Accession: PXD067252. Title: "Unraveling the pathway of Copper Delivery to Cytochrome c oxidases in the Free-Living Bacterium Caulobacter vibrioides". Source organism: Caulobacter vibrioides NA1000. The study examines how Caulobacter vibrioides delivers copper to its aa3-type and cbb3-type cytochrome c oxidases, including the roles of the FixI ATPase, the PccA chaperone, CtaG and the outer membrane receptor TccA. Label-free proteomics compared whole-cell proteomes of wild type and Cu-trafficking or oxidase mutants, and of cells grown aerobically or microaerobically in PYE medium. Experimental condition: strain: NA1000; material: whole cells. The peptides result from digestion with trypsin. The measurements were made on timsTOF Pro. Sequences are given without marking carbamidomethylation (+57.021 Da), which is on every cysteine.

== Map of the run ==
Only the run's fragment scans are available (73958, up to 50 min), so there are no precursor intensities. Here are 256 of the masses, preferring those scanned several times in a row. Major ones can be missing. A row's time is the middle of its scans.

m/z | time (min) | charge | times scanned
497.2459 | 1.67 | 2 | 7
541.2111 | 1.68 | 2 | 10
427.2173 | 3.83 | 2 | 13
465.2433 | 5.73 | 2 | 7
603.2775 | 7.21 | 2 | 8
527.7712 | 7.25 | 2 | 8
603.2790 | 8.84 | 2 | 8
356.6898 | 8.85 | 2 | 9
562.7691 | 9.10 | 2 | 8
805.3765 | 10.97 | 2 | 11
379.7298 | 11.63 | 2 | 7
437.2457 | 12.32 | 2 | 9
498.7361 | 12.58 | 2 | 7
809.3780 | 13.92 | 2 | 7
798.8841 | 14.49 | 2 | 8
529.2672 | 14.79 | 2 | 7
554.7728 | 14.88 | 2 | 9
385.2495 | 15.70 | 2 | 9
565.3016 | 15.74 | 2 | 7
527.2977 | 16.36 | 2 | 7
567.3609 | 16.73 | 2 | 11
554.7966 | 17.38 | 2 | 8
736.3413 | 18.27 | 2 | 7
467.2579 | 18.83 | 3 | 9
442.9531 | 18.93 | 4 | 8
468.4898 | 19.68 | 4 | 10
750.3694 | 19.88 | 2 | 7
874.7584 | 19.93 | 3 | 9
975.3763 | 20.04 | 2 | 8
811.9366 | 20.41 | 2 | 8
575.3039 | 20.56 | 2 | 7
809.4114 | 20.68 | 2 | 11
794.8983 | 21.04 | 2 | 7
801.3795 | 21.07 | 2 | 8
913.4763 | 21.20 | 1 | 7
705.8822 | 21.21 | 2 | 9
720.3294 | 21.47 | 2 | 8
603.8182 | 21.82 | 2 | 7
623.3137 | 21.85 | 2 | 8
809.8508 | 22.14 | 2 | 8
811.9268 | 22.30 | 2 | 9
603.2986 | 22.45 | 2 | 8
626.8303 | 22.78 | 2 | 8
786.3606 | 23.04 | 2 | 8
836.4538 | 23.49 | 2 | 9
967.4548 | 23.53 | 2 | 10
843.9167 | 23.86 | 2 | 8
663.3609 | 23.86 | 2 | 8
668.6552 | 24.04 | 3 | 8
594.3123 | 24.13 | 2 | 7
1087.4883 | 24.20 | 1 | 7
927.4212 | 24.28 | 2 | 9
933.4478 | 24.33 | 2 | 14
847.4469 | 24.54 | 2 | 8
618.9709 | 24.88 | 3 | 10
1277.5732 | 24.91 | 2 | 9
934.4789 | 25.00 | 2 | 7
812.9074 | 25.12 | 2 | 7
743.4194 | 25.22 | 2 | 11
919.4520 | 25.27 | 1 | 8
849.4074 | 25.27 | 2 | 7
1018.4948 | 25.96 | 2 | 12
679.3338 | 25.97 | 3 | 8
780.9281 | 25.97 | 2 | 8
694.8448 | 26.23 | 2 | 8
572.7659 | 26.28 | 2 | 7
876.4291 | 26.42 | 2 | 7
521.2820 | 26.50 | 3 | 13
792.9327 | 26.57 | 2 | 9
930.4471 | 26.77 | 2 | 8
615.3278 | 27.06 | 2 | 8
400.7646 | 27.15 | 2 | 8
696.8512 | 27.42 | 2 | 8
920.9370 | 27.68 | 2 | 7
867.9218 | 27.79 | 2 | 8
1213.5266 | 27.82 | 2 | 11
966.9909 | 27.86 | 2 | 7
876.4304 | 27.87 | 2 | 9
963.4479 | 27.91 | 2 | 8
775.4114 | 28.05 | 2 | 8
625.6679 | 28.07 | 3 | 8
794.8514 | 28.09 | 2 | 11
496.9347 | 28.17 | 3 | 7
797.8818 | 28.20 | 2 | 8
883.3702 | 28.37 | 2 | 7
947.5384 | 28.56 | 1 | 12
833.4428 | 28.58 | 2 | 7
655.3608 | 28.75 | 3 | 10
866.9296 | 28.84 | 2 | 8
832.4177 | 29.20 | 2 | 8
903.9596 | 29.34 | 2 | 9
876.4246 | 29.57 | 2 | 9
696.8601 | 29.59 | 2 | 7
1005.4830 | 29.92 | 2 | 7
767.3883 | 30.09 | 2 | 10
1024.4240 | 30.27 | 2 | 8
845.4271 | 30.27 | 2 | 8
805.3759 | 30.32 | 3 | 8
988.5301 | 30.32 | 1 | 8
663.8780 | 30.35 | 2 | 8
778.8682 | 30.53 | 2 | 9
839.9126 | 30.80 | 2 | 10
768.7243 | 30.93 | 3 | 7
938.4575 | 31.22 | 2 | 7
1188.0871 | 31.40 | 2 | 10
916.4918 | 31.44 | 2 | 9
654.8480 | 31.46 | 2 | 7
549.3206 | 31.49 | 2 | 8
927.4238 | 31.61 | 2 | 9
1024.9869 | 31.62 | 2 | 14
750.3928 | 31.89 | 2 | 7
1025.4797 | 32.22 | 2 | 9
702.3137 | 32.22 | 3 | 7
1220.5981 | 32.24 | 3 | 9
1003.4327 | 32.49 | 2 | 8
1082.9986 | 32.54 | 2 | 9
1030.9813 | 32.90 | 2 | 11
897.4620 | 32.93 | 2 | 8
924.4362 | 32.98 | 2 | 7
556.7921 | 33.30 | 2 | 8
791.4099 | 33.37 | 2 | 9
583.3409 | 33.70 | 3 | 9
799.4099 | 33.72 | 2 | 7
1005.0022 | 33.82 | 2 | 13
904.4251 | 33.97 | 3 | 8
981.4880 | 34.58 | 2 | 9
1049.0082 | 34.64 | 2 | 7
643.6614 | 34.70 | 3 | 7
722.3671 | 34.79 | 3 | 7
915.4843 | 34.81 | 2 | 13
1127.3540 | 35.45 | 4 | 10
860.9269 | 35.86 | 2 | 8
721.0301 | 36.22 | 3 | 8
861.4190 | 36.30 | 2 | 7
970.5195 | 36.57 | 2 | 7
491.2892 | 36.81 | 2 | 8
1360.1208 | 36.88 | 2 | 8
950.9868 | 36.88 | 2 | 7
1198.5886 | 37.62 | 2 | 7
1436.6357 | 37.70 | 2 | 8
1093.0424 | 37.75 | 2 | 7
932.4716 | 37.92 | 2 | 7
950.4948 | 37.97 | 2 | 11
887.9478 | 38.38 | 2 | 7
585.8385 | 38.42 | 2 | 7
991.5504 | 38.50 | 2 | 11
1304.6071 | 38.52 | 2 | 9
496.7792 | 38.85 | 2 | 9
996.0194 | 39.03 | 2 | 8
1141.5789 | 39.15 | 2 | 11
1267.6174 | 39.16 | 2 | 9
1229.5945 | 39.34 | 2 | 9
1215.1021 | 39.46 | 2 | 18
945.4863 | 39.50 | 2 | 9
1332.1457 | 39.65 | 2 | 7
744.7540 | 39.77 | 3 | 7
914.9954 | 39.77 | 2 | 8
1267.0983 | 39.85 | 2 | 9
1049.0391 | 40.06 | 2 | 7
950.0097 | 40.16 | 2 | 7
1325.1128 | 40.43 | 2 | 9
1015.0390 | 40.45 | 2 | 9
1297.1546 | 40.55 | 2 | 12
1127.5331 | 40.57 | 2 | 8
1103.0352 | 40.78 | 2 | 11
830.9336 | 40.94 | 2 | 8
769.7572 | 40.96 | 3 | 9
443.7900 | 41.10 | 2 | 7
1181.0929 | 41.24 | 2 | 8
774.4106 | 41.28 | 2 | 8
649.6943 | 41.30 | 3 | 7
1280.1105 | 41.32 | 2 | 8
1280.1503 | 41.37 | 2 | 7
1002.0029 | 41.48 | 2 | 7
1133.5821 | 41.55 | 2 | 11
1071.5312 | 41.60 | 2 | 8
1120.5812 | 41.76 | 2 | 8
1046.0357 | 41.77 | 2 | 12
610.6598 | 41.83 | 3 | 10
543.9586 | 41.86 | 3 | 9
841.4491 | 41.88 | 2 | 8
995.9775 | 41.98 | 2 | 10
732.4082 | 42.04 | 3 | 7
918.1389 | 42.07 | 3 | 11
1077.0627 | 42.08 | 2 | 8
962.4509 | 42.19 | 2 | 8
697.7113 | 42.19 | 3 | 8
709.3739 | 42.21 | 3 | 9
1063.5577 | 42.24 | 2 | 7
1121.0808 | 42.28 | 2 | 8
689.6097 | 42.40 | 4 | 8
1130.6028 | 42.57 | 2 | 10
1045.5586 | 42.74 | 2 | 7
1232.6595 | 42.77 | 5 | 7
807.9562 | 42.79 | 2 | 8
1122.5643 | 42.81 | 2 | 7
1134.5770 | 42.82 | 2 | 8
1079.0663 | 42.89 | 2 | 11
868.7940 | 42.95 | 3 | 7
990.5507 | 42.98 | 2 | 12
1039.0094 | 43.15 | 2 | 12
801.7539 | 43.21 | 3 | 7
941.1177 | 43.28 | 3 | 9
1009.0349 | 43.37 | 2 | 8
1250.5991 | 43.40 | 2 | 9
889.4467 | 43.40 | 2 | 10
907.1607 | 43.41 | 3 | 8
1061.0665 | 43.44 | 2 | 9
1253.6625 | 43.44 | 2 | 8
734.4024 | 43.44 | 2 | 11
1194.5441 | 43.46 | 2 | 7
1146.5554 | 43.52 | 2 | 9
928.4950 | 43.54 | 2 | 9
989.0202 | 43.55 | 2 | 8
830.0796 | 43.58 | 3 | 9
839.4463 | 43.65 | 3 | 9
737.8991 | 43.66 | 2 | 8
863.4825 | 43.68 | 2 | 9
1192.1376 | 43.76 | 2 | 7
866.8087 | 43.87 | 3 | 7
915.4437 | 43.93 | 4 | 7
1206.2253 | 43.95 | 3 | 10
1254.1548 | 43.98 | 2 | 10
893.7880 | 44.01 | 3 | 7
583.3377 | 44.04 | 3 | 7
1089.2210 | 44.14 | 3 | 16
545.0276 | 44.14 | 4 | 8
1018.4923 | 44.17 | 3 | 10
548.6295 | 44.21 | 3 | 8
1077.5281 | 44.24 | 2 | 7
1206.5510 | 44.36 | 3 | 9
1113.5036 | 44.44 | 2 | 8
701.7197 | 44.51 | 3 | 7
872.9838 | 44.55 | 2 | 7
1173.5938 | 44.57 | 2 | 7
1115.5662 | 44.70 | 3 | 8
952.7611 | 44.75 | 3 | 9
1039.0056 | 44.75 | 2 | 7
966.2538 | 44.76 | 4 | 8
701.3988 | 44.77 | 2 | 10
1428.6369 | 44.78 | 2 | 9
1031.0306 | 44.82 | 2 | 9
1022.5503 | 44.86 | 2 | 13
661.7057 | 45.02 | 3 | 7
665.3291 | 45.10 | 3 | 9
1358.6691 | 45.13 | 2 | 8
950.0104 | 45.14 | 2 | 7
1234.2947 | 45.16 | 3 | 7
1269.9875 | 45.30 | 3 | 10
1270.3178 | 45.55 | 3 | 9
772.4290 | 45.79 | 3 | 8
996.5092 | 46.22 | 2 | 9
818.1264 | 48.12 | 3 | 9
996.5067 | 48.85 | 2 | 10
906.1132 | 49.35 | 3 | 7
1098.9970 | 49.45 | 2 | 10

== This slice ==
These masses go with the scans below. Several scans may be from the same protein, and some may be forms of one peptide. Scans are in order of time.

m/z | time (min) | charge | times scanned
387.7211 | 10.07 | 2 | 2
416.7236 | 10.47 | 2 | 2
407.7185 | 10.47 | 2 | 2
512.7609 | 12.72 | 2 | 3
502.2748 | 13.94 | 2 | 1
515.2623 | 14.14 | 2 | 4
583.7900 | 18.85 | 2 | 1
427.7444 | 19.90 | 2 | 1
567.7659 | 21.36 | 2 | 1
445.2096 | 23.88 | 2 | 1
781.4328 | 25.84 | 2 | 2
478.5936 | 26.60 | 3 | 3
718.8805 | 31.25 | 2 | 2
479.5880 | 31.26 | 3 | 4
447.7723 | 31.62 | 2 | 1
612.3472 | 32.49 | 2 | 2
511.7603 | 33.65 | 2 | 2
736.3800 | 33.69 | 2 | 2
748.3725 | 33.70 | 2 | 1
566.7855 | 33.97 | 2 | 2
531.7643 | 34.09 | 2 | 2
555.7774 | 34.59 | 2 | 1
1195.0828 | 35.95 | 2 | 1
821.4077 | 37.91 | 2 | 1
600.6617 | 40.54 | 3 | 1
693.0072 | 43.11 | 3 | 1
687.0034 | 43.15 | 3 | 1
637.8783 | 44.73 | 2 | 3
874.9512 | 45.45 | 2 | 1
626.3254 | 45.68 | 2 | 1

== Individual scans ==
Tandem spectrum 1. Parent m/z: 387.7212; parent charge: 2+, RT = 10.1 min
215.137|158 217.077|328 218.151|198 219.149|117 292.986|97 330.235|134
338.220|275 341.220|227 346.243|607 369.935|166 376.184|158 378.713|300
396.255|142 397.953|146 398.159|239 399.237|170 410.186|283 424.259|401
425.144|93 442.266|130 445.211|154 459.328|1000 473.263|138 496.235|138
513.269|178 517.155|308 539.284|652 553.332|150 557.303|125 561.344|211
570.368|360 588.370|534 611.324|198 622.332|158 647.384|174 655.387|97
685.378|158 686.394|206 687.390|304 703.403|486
Plausible peptides: {"ADELKAK": "highly likely, 95%"}
Source protein: Glutathione-dependent peroxiredoxin (CCNA_03505, A0A0H3CD91)
Annotated peaks: 218.15 -> y2; 346.24 -> y3; 378.71 -> precursor-H2O++; 442.27 -> internal ELKA; 459.33 -> y4; 539.28 -> b5-H2O; 557.30 -> b5; 570.37 -> y5-H2O; 588.37 -> y5; 685.38 -> y6-H2O; 703.40 -> y6

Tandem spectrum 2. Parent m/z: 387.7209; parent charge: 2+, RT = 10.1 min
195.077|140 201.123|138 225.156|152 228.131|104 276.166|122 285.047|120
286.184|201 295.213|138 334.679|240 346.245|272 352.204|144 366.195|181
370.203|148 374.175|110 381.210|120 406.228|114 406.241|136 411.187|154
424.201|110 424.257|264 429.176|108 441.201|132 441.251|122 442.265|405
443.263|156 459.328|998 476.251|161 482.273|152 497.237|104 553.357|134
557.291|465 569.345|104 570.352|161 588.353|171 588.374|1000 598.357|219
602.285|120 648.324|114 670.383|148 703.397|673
The same precursor as scan 1 and at about the same time. Shared peaks include that scan's b5, y3, y4, y5 and y6.
Plausible peptides: {"ADELKAK": "highly likely, 95%"}
Source protein: Glutathione-dependent peroxiredoxin (CCNA_03505, A0A0H3CD91)
Annotated peaks: 201.12 -> y2-NH3; 346.25 -> y3; 352.20 -> y6++; 411.19 -> b4-H2O; 442.27 -> internal ELKA; 459.33 -> y4; 557.29 -> b5; 588.37 -> y5; 703.40 -> y6

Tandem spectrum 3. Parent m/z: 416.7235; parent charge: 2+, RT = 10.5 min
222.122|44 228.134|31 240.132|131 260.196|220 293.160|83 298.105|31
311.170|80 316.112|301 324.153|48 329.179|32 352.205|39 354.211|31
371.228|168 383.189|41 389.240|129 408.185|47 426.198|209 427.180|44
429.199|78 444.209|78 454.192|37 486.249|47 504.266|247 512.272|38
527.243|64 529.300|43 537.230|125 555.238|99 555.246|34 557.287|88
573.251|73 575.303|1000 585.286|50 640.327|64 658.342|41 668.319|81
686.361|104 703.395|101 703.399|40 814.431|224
Plausible peptides: {"EKADELK": "almost certain, 99%"}
Source protein: Glutathione-dependent peroxiredoxin (CCNA_03505, A0A0H3CD91)
Annotated peaks: 240.13 -> b2-H2O; 260.20 -> y2; 298.11 -> internal ADE-H2O; 311.17 -> b3-H2O; 316.11 -> internal ADE; 329.18 -> b3; 352.21 -> y6++; 371.23 -> y3-H2O; 389.24 -> y3; 426.20 -> b4-H2O; 427.18 -> b4-NH3; 429.20 -> internal ADEL; 444.21 -> b4; 504.27 -> y4; 555.24 -> b5-H2O; 557.29 -> y5-H2O; 573.25 -> b5; 575.30 -> y5; 668.32 -> b6-H2O; 703.40 -> y6

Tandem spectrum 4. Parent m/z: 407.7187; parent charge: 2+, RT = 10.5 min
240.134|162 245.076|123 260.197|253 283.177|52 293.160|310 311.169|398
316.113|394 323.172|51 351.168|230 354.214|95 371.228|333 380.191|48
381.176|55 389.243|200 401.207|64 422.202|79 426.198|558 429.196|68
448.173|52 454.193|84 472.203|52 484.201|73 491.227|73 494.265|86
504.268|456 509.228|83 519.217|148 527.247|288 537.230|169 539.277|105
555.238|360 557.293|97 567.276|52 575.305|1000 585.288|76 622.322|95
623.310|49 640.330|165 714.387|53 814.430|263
Against scan 3, the neutral mass is about 18.01 Da lighter. Recurring here: scan 3's y2, y3, y4 and y5. Shifted by that mass: scan 3's b3 to 311.17, b4 to 426.20, b5 to 555.24.
Plausible peptides: {"[Glu->pyro-Glu]-EKADELK": "more likely than not, 65%", "other": "less likely, 35%"}
Source protein: Glutathione-dependent peroxiredoxin (CCNA_03505, A0A0H3CD91), if the peptide is right
Annotated peaks: 240.13 -> b2; 245.08 -> internal DE; 260.20 -> y2; 283.18 -> a3; 293.16 -> b3-H2O; 311.17 -> b3; 316.11 -> internal ADE; 371.23 -> y3-H2O; 389.24 -> y3; 426.20 -> b4; 429.20 -> internal ADEL; 504.27 -> y4; 527.25 -> a5; 537.23 -> b5-H2O; 555.24 -> b5; 557.29 -> y5-H2O; 575.31 -> y5; 814.43 -> precursor

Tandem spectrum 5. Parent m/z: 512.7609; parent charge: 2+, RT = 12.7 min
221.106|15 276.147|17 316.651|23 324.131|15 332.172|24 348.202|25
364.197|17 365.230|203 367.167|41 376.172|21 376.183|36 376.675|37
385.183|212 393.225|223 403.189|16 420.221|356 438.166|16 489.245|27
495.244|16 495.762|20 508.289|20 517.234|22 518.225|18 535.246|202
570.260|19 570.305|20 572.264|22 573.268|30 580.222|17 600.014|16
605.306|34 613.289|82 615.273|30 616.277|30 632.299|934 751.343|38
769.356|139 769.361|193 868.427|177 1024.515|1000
Plausible peptides: {"GVVHPN[Deamidated]TGSR": "almost certain, 99%"}
Source protein: Small ribosomal subunit protein bS20 (rpsT, B8GWW4)
Annotated peaks: 316.65 -> y6++; 365.23 -> a4; 385.18 -> y7++; 393.23 -> b4; 403.19 -> y4-NH3; 420.22 -> y4; 517.23 -> y5-H2O; 518.23 -> y5-NH3; 535.25 -> y5; 605.31 -> b6; 615.27 -> y6-NH3; 632.30 -> y6; 751.34 -> y7-H2O; 769.36 -> y7; 868.43 -> y8; 1024.52 -> precursor

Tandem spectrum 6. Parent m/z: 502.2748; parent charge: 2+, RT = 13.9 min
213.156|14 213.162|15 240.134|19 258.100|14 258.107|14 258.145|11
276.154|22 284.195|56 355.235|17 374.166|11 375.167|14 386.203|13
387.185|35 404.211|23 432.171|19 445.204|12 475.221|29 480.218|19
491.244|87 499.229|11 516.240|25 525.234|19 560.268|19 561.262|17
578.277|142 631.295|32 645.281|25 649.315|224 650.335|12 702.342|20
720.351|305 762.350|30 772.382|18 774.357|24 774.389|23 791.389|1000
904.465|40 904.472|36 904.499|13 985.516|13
Plausible peptides: {"VIAAASSQEK": "almost certain, 99%"}
Source protein: Quinone oxidoreductase (CCNA_00095, A0A0H3C4H1)
Annotated peaks: 213.16 -> b2; 258.11 -> internal QE; 258.15 -> y2-H2O; 276.15 -> y2; 284.20 -> b3; 355.24 -> b4; 374.17 -> internal ASSQ; 386.20 -> y3-H2O; 387.19 -> y3-NH3; 404.21 -> y3; 432.17 -> internal SSQE; 491.24 -> y4; 560.27 -> y5-H2O; 578.28 -> y5; 649.32 -> y6; 702.34 -> y7-H2O; 720.35 -> y7; 774.36 -> y8-NH3; 791.39 -> y8; 904.47 -> y9

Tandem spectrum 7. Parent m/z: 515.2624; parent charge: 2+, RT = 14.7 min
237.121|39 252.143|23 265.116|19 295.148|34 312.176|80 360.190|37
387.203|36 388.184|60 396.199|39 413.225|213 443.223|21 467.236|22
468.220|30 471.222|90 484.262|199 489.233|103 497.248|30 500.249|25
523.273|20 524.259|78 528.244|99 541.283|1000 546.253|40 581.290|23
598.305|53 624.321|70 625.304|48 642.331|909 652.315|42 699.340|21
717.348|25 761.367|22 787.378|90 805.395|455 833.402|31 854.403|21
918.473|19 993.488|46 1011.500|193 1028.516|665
Plausible peptides: {"[Gln->pyro-Glu]-QLYTGATHR": "highly likely, 90%"}
Source protein: Citrate synthase (CCNA_01983, A0A0H3C985)
Annotated peaks: 237.12 -> internal YT-CO; 265.12 -> internal YT; 295.15 -> y2-NH3; 312.18 -> y2; 360.19 -> a3; 388.18 -> b3; 396.20 -> y3-NH3; 413.23 -> y3; 467.24 -> y4-NH3; 471.22 -> b4-H2O; 484.26 -> y4; 489.23 -> b4; 523.27 -> y5-H2O; 524.26 -> y5-NH3; 528.24 -> b5-H2O; 541.28 -> y5; 546.25 -> b5; 624.32 -> y6-H2O; 625.30 -> y6-NH3; 642.33 -> y6; 787.38 -> y7-H2O; 805.40 -> y7; 918.47 -> y8

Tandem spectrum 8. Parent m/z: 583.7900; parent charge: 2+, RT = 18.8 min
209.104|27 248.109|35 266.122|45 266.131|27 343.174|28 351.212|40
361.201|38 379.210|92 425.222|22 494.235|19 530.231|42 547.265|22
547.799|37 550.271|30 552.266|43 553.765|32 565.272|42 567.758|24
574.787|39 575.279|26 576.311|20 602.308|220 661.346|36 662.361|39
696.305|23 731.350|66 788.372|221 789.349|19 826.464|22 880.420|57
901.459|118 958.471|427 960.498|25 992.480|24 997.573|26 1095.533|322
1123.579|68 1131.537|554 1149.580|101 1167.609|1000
Plausible peptides: {"AHGLGEPCVAR": "almost certain, 99%"}
Source protein: biotin--[biotin carboxyl-carrier protein] ligase (CCNA_02014, A0A0H3C9M0)
Annotated peaks: 209.10 -> b2; 266.12 -> b3; 351.21 -> a4; 361.20 -> b4-H2O; 379.21 -> b4; 547.27 -> b6-H2O; 565.27 -> b6; 574.79 -> precursor-H2O++; 575.28 -> precursor-NH3++; 602.31 -> y5; 731.35 -> y6; 788.37 -> y7; 901.46 -> y8; 958.47 -> y9; 1095.53 -> y10

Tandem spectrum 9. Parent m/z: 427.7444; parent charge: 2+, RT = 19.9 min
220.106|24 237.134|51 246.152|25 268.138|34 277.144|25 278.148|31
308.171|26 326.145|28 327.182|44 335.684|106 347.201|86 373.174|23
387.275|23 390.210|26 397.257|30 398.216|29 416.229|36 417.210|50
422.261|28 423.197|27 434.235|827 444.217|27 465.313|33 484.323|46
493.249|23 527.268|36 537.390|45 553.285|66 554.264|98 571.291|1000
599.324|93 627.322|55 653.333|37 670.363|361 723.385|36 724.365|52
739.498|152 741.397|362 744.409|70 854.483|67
Plausible peptides: unassigned

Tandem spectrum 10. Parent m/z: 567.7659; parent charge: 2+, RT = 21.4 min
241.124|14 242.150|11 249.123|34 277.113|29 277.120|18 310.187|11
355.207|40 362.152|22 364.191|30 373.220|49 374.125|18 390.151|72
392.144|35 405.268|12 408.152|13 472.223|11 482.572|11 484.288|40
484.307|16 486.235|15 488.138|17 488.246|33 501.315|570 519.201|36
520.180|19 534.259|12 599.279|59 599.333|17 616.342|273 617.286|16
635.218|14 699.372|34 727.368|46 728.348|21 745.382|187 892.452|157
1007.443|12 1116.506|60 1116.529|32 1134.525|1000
Plausible peptides: {"[Glu->pyro-Glu]-EMFEDPTRK": "more likely than not, 70%", "other": "less likely, 30%"}
Source protein: Citrate synthase (CCNA_01983, A0A0H3C985), if the peptide is right
Annotated peaks: 249.12 -> internal FE-CO; 277.12 -> internal FE; 355.21 -> internal PTR; 362.15 -> a3; 364.19 -> y6-H2O++; 390.15 -> b3; 392.14 -> internal FED; 484.29 -> y4-NH3; 501.32 -> y4; 519.20 -> b4; 616.34 -> y5; 727.37 -> y6-H2O; 728.35 -> y6-NH3; 745.38 -> y6; 892.45 -> y7; 1134.53 -> precursor

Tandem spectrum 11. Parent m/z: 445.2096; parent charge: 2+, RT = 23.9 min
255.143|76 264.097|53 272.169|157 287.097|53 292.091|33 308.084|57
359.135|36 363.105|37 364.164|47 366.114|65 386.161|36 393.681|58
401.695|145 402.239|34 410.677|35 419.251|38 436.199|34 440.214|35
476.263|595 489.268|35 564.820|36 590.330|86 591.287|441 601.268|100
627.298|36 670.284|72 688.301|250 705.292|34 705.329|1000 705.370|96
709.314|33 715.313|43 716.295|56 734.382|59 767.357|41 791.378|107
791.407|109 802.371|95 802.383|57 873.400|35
Plausible peptides: unassigned

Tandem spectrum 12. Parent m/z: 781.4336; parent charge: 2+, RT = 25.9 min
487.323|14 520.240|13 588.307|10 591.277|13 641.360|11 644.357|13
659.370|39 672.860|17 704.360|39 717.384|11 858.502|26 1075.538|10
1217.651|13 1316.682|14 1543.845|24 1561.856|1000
Plausible peptides: {"KFEDAIAKGDVAVAK": "almost certain, 99%"}
Source protein: Small ribosomal subunit protein bS20 (rpsT, B8GWW4)
Annotated peaks: 487.32 -> y5; 520.24 -> b4; 591.28 -> b5; 641.36 -> y7-H2O; 659.37 -> y7; 672.86 -> b13++; 704.36 -> b6; 717.38 -> y14++; 858.50 -> y9; 1075.54 -> b10; 1561.86 -> precursor

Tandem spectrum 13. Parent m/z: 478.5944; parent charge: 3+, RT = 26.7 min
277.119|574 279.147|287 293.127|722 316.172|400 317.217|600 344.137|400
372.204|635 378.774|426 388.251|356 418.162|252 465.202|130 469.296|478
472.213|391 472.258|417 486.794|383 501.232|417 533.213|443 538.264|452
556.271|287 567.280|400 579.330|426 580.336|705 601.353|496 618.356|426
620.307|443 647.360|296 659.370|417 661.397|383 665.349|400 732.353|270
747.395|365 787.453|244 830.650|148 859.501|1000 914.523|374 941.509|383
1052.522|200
Plausible peptides: {"FEDAIAKGDVAVAK": "highly likely, 90%"}
Source protein: Small ribosomal subunit protein bS20 (rpsT, B8GWW4)
Annotated peaks: 277.12 -> b2; 317.22 -> y3; 388.25 -> y4; 579.33 -> y12++; 659.37 -> y7; 787.45 -> y8

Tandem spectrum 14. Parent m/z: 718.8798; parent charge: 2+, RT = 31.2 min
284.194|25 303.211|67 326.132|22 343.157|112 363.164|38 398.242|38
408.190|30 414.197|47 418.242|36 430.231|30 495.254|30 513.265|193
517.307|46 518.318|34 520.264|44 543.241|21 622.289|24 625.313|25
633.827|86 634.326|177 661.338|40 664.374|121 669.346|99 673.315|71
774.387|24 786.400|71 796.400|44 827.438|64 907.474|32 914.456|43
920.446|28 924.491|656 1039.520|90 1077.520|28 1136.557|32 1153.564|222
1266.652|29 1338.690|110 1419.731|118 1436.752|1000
Plausible peptides: {"VALNDPYFVDRK": "almost certain, 99%"}
Source protein: Citrate synthase (CCNA_01983, A0A0H3C985)
Annotated peaks: 284.19 -> b3; 303.21 -> y2; 398.24 -> b4; 408.19 -> internal PYF; 414.20 -> internal ALND; 418.24 -> y3; 495.25 -> b5-H2O; 513.27 -> b5; 517.31 -> y4; 520.26 -> y8++; 622.29 -> internal PYFVD; 625.31 -> y10-NH3++; 633.83 -> y10++; 664.37 -> y5; 669.35 -> y11++; 827.44 -> y6; 907.47 -> y7-NH3; 920.45 -> b8; 924.49 -> y7; 1039.52 -> y8; 1153.56 -> y9; 1266.65 -> y10; 1436.75 -> precursor

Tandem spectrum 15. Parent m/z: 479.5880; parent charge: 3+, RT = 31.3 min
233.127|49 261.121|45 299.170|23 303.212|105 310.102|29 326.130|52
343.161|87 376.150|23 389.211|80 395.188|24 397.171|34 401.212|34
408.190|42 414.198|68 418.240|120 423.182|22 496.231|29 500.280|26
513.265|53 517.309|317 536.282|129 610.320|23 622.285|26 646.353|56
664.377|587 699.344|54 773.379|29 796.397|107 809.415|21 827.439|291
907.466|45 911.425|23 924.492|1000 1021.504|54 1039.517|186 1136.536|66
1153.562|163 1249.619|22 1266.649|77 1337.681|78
Same neutral mass as scan 14, at another charge and at about the same time. The peaks in common include that scan's y3, y4, y5, y6, y7, y8, y9 and y10.
Plausible peptides: {"VALNDPYFVDRK": "almost certain, 99%"}
Source protein: Citrate synthase (CCNA_01983, A0A0H3C985)
Annotated peaks: 233.13 -> internal PY-CO; 261.12 -> internal PY; 299.17 -> internal ALN; 303.21 -> y2; 343.16 -> internal LND; 376.15 -> internal DPY; 401.21 -> y3-NH3; 408.19 -> internal PYF; 414.20 -> internal ALND; 418.24 -> y3; 500.28 -> y4-NH3; 513.27 -> b5; 517.31 -> y4; 610.32 -> b6; 622.29 -> internal PYFVD; 664.38 -> y5; 773.38 -> b7; 827.44 -> y6; 907.47 -> y7-NH3; 924.49 -> y7; 1021.50 -> y8-H2O; 1039.52 -> y8; 1136.54 -> y9-NH3; 1153.56 -> y9; 1249.62 -> y10-NH3; 1266.65 -> y10; 1337.68 -> y11

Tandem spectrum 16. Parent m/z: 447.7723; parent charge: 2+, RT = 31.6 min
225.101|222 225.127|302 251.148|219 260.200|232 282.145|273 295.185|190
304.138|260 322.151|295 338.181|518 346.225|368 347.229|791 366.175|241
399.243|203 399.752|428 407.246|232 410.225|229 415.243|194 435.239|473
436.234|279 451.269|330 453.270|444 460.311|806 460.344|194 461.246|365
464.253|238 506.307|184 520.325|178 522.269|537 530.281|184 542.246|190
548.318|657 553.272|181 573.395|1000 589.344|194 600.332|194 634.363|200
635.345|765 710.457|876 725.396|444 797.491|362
Plausible peptides: {"PSHLISLK": "almost certain, 99%"}
Source protein: biotin--[biotin carboxyl-carrier protein] ligase (CCNA_02014, A0A0H3C9M0)
Annotated peaks: 251.15 -> internal HL; 260.20 -> y2; 304.14 -> b3-H2O; 322.15 -> b3; 338.18 -> internal SHL; 347.23 -> y3; 399.24 -> y7++; 435.24 -> b4; 451.27 -> internal SHLI; 460.31 -> y4; 520.33 -> a5; 548.32 -> b5; 573.40 -> y5; 635.35 -> b6; 710.46 -> y6; 797.49 -> y7

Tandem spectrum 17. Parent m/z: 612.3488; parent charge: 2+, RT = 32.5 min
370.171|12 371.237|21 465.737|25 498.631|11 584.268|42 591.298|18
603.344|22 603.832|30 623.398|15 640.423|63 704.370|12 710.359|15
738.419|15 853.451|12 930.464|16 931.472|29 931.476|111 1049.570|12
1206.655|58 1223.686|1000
Plausible peptides: not identified

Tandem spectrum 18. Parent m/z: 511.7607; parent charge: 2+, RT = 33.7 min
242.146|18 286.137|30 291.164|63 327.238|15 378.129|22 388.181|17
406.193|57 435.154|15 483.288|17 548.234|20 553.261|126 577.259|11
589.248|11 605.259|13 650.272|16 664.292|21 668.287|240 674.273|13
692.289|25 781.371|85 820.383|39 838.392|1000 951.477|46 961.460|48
Plausible peptides: {"AIGLDFDGSK": "almost certain, 99%"}
Source protein: Glutathione-dependent peroxiredoxin (CCNA_03505, A0A0H3CD91)
Annotated peaks: 242.15 -> b3; 286.14 -> internal GLD; 291.16 -> y3; 378.13 -> internal DFD; 388.18 -> y4-H2O; 406.19 -> y4; 553.26 -> y5; 650.27 -> y6-H2O; 668.29 -> y6; 781.37 -> y7; 820.38 -> y8-H2O; 838.39 -> y8; 951.48 -> y9

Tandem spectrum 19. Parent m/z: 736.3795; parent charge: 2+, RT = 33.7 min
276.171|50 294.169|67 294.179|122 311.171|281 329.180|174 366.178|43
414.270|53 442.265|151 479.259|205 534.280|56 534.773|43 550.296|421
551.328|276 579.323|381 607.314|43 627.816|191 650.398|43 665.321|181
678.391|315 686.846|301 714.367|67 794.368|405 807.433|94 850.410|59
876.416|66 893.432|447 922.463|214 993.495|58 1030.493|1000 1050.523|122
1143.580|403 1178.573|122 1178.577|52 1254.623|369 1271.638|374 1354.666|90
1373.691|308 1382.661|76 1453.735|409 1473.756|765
Plausible peptides: {"VTQLHVEDAGQFK": "almost certain, 99%"}
Source protein: Glutathione-dependent peroxiredoxin (CCNA_03505, A0A0H3CD91)
Annotated peaks: 276.17 -> y2-H2O; 294.18 -> y2; 311.17 -> b3-H2O; 329.18 -> b3; 366.18 -> internal HVE; 414.27 -> a4; 442.27 -> b4; 479.26 -> y4; 550.30 -> y5; 551.33 -> a5; 579.32 -> b5; 627.82 -> y11-NH3++; 650.40 -> a6; 665.32 -> y6; 678.39 -> b6; 686.85 -> y12++; 794.37 -> y7; 807.43 -> b7; 876.42 -> y8-NH3; 893.43 -> y8; 922.46 -> b8; 993.50 -> b9; 1030.49 -> y9; 1050.52 -> b10; 1143.58 -> y10; 1178.58 -> b11; 1254.62 -> y11-NH3; 1271.64 -> y11; 1354.67 -> y12-H2O

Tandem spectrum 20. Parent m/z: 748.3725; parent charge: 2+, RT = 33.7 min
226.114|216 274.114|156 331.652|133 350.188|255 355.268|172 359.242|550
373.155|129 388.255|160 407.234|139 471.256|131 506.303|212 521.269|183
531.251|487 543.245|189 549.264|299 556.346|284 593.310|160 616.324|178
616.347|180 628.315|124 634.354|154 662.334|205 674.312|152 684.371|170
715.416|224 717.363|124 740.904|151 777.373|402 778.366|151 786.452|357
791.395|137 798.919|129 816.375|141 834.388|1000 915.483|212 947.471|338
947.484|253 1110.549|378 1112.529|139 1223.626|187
Plausible peptides: {"NGTLYIGSTDDLAR": "highly likely, 90%"}
Source protein: GIY-YIG endonuclease domain protein (CCNA_00744, A0A0H3C5G0)
Annotated peaks: 359.24 -> y3; 521.27 -> a5; 531.25 -> b5-H2O; 549.26 -> b5; 777.37 -> y7; 816.38 -> y8-H2O; 834.39 -> y8; 947.48 -> y9; 1110.55 -> y10; 1223.63 -> y11

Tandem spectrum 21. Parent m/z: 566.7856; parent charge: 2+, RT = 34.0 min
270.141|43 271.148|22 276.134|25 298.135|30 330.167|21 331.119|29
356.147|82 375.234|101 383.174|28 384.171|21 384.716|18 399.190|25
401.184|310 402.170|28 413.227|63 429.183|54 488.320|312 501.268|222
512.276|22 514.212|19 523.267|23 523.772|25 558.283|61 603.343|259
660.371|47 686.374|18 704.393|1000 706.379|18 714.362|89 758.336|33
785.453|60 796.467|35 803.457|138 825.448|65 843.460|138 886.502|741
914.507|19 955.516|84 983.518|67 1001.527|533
Plausible peptides: {"MDT[Dehydrated]VTDLSLR": "highly likely, 90%"}
Source protein: Probable acyl carrier protein CCNA_01221 (CCNA_01221, A0A0H3C7L7)
Annotated peaks: 330.17 -> internal TDL; 375.23 -> y3; 399.19 -> internal DT[Dehydrated]VT; 401.18 -> a4; 429.18 -> b4; 488.32 -> y4; 501.27 -> y9++; 558.28 -> precursor-NH3++; 603.34 -> y5; 686.37 -> y6-H2O; 704.39 -> y6; 758.34 -> b7; 785.45 -> y7-H2O; 803.46 -> y7; 886.50 -> y8; 983.52 -> y9-H2O; 1001.53 -> y9

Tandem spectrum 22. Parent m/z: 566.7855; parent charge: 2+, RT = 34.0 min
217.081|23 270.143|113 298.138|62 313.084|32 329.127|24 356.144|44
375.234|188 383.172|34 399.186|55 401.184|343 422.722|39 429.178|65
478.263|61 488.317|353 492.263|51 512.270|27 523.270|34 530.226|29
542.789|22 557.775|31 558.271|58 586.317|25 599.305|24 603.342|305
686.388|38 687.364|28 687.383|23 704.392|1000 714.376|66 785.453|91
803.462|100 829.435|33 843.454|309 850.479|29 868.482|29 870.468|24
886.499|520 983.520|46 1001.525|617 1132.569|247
Same precursor as scan 21 and at about the same time. Recurring here: scan 21's b4, y3, y4, y5, y6, y7, y8 and y9.
Plausible peptides: {"MDT[Dehydrated]VTDLSLR": "highly likely, 90%"}
Source protein: Probable acyl carrier protein CCNA_01221 (CCNA_01221, A0A0H3C7L7)
Annotated peaks: 217.08 -> internal TD; 298.14 -> internal DT[Dehydrated]V; 375.23 -> y3; 399.19 -> internal DT[Dehydrated]VT; 401.18 -> a4; 429.18 -> b4; 488.32 -> y4; 492.26 -> y9-H2O++; 530.23 -> b5; 557.78 -> precursor-H2O++; 558.27 -> precursor-NH3++; 586.32 -> y5-NH3; 603.34 -> y5; 686.39 -> y6-H2O; 687.36 -> y6-NH3; 704.39 -> y6; 785.45 -> y7-H2O; 803.46 -> y7; 868.48 -> y8-H2O; 886.50 -> y8; 983.52 -> y9-H2O; 1001.53 -> y9; 1132.57 -> precursor

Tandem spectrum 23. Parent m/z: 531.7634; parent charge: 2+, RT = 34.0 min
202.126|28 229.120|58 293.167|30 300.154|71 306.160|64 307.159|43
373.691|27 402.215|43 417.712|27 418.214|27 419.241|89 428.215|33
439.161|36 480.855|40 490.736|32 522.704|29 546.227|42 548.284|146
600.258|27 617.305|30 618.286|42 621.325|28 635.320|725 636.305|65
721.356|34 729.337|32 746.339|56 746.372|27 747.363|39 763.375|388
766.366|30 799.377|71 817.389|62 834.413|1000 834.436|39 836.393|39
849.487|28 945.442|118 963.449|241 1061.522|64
Plausible peptides: {"VEAQSELMR": "almost certain, 99%"}
Source protein: Small ribosomal subunit protein bS20 (rpsT, B8GWW4)
Annotated peaks: 229.12 -> b2; 300.15 -> b3; 306.16 -> y2; 402.22 -> y3-NH3; 417.71 -> y7++; 418.21 -> y7++ M+1; 419.24 -> y3; 428.22 -> b4; 548.28 -> y4; 617.31 -> y5-H2O; 618.29 -> y5-NH3; 635.32 -> y5; 746.34 -> y6-NH3; 763.38 -> y6; 817.39 -> y7-NH3; 834.41 -> y7; 945.44 -> y8-H2O; 963.45 -> y8

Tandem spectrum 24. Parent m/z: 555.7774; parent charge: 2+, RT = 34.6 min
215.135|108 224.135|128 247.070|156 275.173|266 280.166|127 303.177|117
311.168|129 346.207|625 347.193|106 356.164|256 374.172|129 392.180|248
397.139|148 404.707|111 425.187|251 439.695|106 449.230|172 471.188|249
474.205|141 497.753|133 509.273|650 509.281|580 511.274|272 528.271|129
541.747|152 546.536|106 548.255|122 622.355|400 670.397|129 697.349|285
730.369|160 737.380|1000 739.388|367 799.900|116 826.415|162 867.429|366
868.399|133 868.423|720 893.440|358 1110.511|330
Plausible peptides: {"ELMDLYAAGK": "almost certain, 99%"}
Source protein: Quinone oxidoreductase (CCNA_00095, A0A0H3C4H1)
Annotated peaks: 215.14 -> a2; 275.17 -> y3; 346.21 -> y4; 356.16 -> b3-H2O; 374.17 -> b3; 392.18 -> internal DLY; 471.19 -> b4-H2O; 509.27 -> y5; 622.36 -> y6; 737.38 -> y7; 868.42 -> y8

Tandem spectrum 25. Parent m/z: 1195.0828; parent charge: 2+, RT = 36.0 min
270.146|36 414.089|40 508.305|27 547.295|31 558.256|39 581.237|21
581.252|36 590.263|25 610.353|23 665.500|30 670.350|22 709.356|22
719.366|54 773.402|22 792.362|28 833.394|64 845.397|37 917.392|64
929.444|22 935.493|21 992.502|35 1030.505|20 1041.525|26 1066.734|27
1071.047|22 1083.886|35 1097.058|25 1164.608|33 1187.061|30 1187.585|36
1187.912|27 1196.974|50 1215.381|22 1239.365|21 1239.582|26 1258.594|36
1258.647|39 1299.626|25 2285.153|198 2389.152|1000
Plausible peptides: not identified

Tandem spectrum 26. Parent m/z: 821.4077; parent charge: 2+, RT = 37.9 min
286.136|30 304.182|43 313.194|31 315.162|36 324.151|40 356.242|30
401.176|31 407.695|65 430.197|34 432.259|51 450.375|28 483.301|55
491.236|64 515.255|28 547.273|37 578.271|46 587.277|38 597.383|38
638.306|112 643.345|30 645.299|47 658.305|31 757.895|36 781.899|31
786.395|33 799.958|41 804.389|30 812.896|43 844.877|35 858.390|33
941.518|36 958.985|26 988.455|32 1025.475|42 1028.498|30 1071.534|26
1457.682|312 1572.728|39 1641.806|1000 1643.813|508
Plausible peptides: {"AIGLDFDGSKFGMGAR": "highly likely, 90%"}
Source protein: Glutathione-dependent peroxiredoxin (CCNA_03505, A0A0H3CD91)
Annotated peaks: 491.24 -> y5; 578.27 -> y11-NH3++; 638.31 -> y6; 812.90 -> precursor-NH3++; 858.39 -> b9-H2O; 1025.48 -> y10; 1457.68 -> y14; 1641.81 -> precursor

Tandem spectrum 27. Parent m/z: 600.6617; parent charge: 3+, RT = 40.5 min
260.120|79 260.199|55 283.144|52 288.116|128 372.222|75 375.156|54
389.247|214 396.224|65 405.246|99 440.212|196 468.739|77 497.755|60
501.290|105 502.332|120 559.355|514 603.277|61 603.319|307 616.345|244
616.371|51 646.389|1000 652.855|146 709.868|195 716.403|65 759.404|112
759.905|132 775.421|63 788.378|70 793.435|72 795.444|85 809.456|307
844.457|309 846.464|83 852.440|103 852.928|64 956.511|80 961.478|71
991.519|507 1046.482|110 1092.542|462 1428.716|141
Plausible peptides: {"KLYPNIDFYSGITLR": "almost certain, 99%"}
Source protein: Citrate synthase (CCNA_01983, A0A0H3C985)
Annotated peaks: 372.22 -> y3-NH3; 389.25 -> y3; 396.22 -> y7-H2O++; 405.25 -> b3; 440.21 -> internal PNID; 502.33 -> y4; 559.36 -> y5; 616.35 -> b5; 646.39 -> y6; 809.46 -> y7; 844.46 -> b7; 956.51 -> y8; 991.52 -> b8

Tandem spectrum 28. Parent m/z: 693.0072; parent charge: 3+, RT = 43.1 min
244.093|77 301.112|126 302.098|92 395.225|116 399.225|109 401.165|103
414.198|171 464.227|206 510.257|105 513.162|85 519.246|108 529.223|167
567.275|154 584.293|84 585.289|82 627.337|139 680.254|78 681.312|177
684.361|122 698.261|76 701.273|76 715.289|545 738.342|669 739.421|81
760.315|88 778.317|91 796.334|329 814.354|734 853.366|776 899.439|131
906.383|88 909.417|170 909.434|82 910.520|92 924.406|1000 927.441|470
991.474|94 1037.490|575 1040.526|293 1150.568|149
Plausible peptides: {"DQGIDGEVLLIADGNGDFTK": "almost certain, 99%"}
Source protein: Glutathione-dependent peroxiredoxin (CCNA_03505, A0A0H3CD91)
Annotated peaks: 244.09 -> b2; 301.11 -> b3; 302.10 -> internal DGE; 395.23 -> y3; 399.23 -> internal GEVL; 401.17 -> internal DGEV; 414.20 -> b4; 510.26 -> y4; 519.25 -> y10++; 529.22 -> b5; 567.28 -> y5; 681.31 -> y6; 698.26 -> b7-NH3; 715.29 -> b7; 738.34 -> y7; 796.33 -> b8-H2O; 814.35 -> b8; 853.37 -> y8; 899.44 -> a9; 906.38 -> y9-H2O; 909.43 -> b9-H2O; 924.41 -> y9; 927.44 -> b9; 1037.49 -> y10; 1040.53 -> b10; 1150.57 -> y11

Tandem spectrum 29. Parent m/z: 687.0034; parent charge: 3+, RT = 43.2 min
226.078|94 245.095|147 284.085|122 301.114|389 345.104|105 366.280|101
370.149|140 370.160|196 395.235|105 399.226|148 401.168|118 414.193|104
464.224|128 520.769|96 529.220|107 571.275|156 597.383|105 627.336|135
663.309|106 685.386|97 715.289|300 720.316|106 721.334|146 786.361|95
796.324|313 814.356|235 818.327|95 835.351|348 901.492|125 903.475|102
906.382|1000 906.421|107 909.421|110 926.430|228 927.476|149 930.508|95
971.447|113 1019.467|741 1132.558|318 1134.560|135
Relative to scan 28, this peptide measures about 18.01 Da lighter. The peaks in common include that scan's b3, b4, b5, b7, b8 and y3. Moved by the same mass: scan 28's y6 to 663.31, y8 to 835.35, y9 to 906.38, y10 to 1019.47, y11 to 1132.56.
Plausible peptides: {"DQGIDGEVLLIADGNGD[Dehydrated]FTK": "about even, 55%", "DQGIDGEVLLIADGNGDFT[Dehydrated]K": "less likely, 30%", "other": "less likely, 15%"}
These differ only in where the modification sits.
Source protein: Glutathione-dependent peroxiredoxin (CCNA_03505, A0A0H3CD91)
Annotated peaks (best match): 226.08 -> b2-H2O; 284.09 -> b3-NH3; 301.11 -> b3; 395.24 -> y3; 401.17 -> internal DGEV; 414.19 -> b4; 529.22 -> b5; 663.31 -> y6; 715.29 -> b7; 786.36 -> a8; 814.36 -> b8; 818.33 -> y8-NH3; 835.35 -> y8; 906.38 -> y9; 909.42 -> b9-H2O; 1019.47 -> y10; 1132.56 -> y11

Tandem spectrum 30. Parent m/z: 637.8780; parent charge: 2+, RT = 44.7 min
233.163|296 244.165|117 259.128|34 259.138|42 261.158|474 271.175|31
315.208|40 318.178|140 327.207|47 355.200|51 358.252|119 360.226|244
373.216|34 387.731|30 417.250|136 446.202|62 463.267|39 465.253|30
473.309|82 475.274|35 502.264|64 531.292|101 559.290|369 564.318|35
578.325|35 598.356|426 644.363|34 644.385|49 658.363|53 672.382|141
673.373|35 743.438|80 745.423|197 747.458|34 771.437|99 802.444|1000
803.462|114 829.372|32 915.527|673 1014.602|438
Plausible peptides: {"FLVIGFPSGIPK": "almost certain, 99%"}
Source protein: Quinone oxidoreductase (CCNA_00095, A0A0H3C4H1)
Annotated peaks: 233.16 -> a2; 244.17 -> y2; 261.16 -> b2; 318.18 -> internal IGF; 355.20 -> internal PSGI; 360.23 -> b3; 373.22 -> y7++; 417.25 -> internal VIGF; 473.31 -> b4; 598.36 -> y6; 745.42 -> y7; 802.44 -> y8; 915.53 -> y9; 1014.60 -> y10

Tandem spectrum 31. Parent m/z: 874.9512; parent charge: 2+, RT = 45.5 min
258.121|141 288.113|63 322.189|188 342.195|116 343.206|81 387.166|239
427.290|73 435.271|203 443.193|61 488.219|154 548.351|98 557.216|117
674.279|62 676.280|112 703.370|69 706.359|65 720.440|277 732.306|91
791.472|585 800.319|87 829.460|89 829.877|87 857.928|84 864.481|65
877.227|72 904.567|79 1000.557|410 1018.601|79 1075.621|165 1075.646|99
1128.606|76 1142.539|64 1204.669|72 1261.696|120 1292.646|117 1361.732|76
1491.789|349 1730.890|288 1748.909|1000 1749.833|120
Plausible peptides: {"AWETGEGNLAATLLFR": "almost certain, 99%"}
Source protein: biotin--[biotin carboxyl-carrier protein] ligase (CCNA_02014, A0A0H3C9M0)
Annotated peaks: 258.12 -> b2; 322.19 -> y2; 387.17 -> b3; 435.27 -> y3; 488.22 -> b4; 548.35 -> y4; 674.28 -> b6; 720.44 -> y6; 791.47 -> y7; 904.57 -> y8; 1018.60 -> y9; 1075.62 -> y10; 1204.67 -> y11; 1261.70 -> y12; 1491.79 -> y14

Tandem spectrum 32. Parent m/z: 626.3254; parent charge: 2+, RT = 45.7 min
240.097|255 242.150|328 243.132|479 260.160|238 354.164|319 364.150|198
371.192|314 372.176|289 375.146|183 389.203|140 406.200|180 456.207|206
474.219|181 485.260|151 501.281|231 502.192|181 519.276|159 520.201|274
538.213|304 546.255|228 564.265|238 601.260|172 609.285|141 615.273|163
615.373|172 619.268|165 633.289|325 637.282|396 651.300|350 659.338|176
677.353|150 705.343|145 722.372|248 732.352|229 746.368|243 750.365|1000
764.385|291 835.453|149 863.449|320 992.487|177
Plausible peptides: {"VSSAEYLLEQL": "almost certain, 99%"}
Source protein: Glutathione-dependent peroxiredoxin (CCNA_03505, A0A0H3CD91)
Annotated peaks: 242.15 -> y2-H2O; 243.13 -> y2-NH3; 260.16 -> y2; 364.15 -> internal AEY; 371.19 -> y3-H2O; 372.18 -> y3-NH3; 389.20 -> y3; 456.21 -> b5-H2O; 474.22 -> b5; 485.26 -> y4-NH3; 519.28 -> internal EYLL; 609.29 -> a6; 615.37 -> y5; 619.27 -> b6-H2O; 637.28 -> b6; 722.37 -> a7; 732.35 -> b7-H2O; 750.37 -> b7; 835.45 -> a8; 863.45 -> b8; 992.49 -> b9

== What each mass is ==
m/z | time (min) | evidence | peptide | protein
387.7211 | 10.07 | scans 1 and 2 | ADELKAK | Glutathione-dependent peroxiredoxin (A0A0H3CD91)
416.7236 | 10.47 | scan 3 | EKADELK | Glutathione-dependent peroxiredoxin (A0A0H3CD91)
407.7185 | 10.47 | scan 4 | [Glu->pyro-Glu]-EKADELK (uncertain) | Glutathione-dependent peroxiredoxin (A0A0H3CD91), if the peptide is right
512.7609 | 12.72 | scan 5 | GVVHPN[Deamidated]TGSR | rpsT
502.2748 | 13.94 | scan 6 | VIAAASSQEK | Quinone oxidoreductase (A0A0H3C4H1)
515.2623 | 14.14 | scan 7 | [Gln->pyro-Glu]-QLYTGATHR | Citrate synthase (A0A0H3C985)
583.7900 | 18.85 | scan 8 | AHGLGEPCVAR | biotin--[biotin carboxyl-carrier protein] ligase (A0A0H3C9M0)
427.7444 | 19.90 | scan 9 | no label | -
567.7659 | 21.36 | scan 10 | [Glu->pyro-Glu]-EMFEDPTRK (uncertain) | Citrate synthase (A0A0H3C985), if the peptide is right
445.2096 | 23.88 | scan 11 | no label | -
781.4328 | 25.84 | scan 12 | KFEDAIAKGDVAVAK | rpsT
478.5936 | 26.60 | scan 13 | FEDAIAKGDVAVAK | rpsT
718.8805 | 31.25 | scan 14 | VALNDPYFVDRK | Citrate synthase (A0A0H3C985)
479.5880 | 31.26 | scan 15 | VALNDPYFVDRK | Citrate synthase (A0A0H3C985)
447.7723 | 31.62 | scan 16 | PSHLISLK | biotin--[biotin carboxyl-carrier protein] ligase (A0A0H3C9M0)
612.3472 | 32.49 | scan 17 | no label | -
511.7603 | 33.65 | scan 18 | AIGLDFDGSK | Glutathione-dependent peroxiredoxin (A0A0H3CD91)
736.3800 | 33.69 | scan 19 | VTQLHVEDAGQFK | Glutathione-dependent peroxiredoxin (A0A0H3CD91)
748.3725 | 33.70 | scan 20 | NGTLYIGSTDDLAR | GIY-YIG endonuclease domain protein (A0A0H3C5G0)
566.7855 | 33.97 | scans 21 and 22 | MDT[Dehydrated]VTDLSLR | CCNA_01221
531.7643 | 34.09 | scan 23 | VEAQSELMR | rpsT
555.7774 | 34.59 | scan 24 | ELMDLYAAGK | Quinone oxidoreductase (A0A0H3C4H1)
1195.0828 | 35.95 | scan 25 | no label | -
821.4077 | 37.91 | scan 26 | AIGLDFDGSKFGMGAR | Glutathione-dependent peroxiredoxin (A0A0H3CD91)
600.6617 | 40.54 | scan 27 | KLYPNIDFYSGITLR | Citrate synthase (A0A0H3C985)
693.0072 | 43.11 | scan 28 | DQGIDGEVLLIADGNGDFTK | Glutathione-dependent peroxiredoxin (A0A0H3CD91)
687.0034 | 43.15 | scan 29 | DQGIDGEVLLIADGNGD[Dehydrated]FTK (site uncertain) | Glutathione-dependent peroxiredoxin (A0A0H3CD91)
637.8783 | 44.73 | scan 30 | FLVIGFPSGIPK | Quinone oxidoreductase (A0A0H3C4H1)
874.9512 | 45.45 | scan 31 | AWETGEGNLAATLLFR | biotin--[biotin carboxyl-carrier protein] ligase (A0A0H3C9M0)
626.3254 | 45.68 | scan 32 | VSSAEYLLEQL | Glutathione-dependent peroxiredoxin (A0A0H3CD91)

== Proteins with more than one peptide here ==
- Scans 1, 2, 3, 18, 19, 26, 28, 29 and 32: 7 peptides of Glutathione-dependent peroxiredoxin (CCNA_03505, A0A0H3CD91). These scans cover residues 59-67, 89-124 and 137-160 of its 160 residues. Scan 4 may belong here too.
- Scans 5, 12, 13 and 23: 4 peptides of Small ribosomal subunit protein bS20 (rpsT, B8GWW4). These scans cover residues 34-48, 52-60 and 65-74 of its 91 residues.
- Scans 6, 24 and 30: 3 peptides of Quinone oxidoreductase (CCNA_00095, A0A0H3C4H1). These scans cover residues 167-176, 242-253 and 288-297 of its 332 residues.
- Scans 7, 14, 15 and 27: 3 peptides of Citrate synthase (CCNA_01983, A0A0H3C985). These scans cover residues 344-369 and 410-418 of its 426 residues. Scan 10 may belong here too.
- Scans 8, 16 and 31: 3 peptides of biotin--[biotin carboxyl-carrier protein] ligase (CCNA_02014, A0A0H3C9M0). These scans cover residues 54-69, 97-104 and 199-209 of its 250 residues.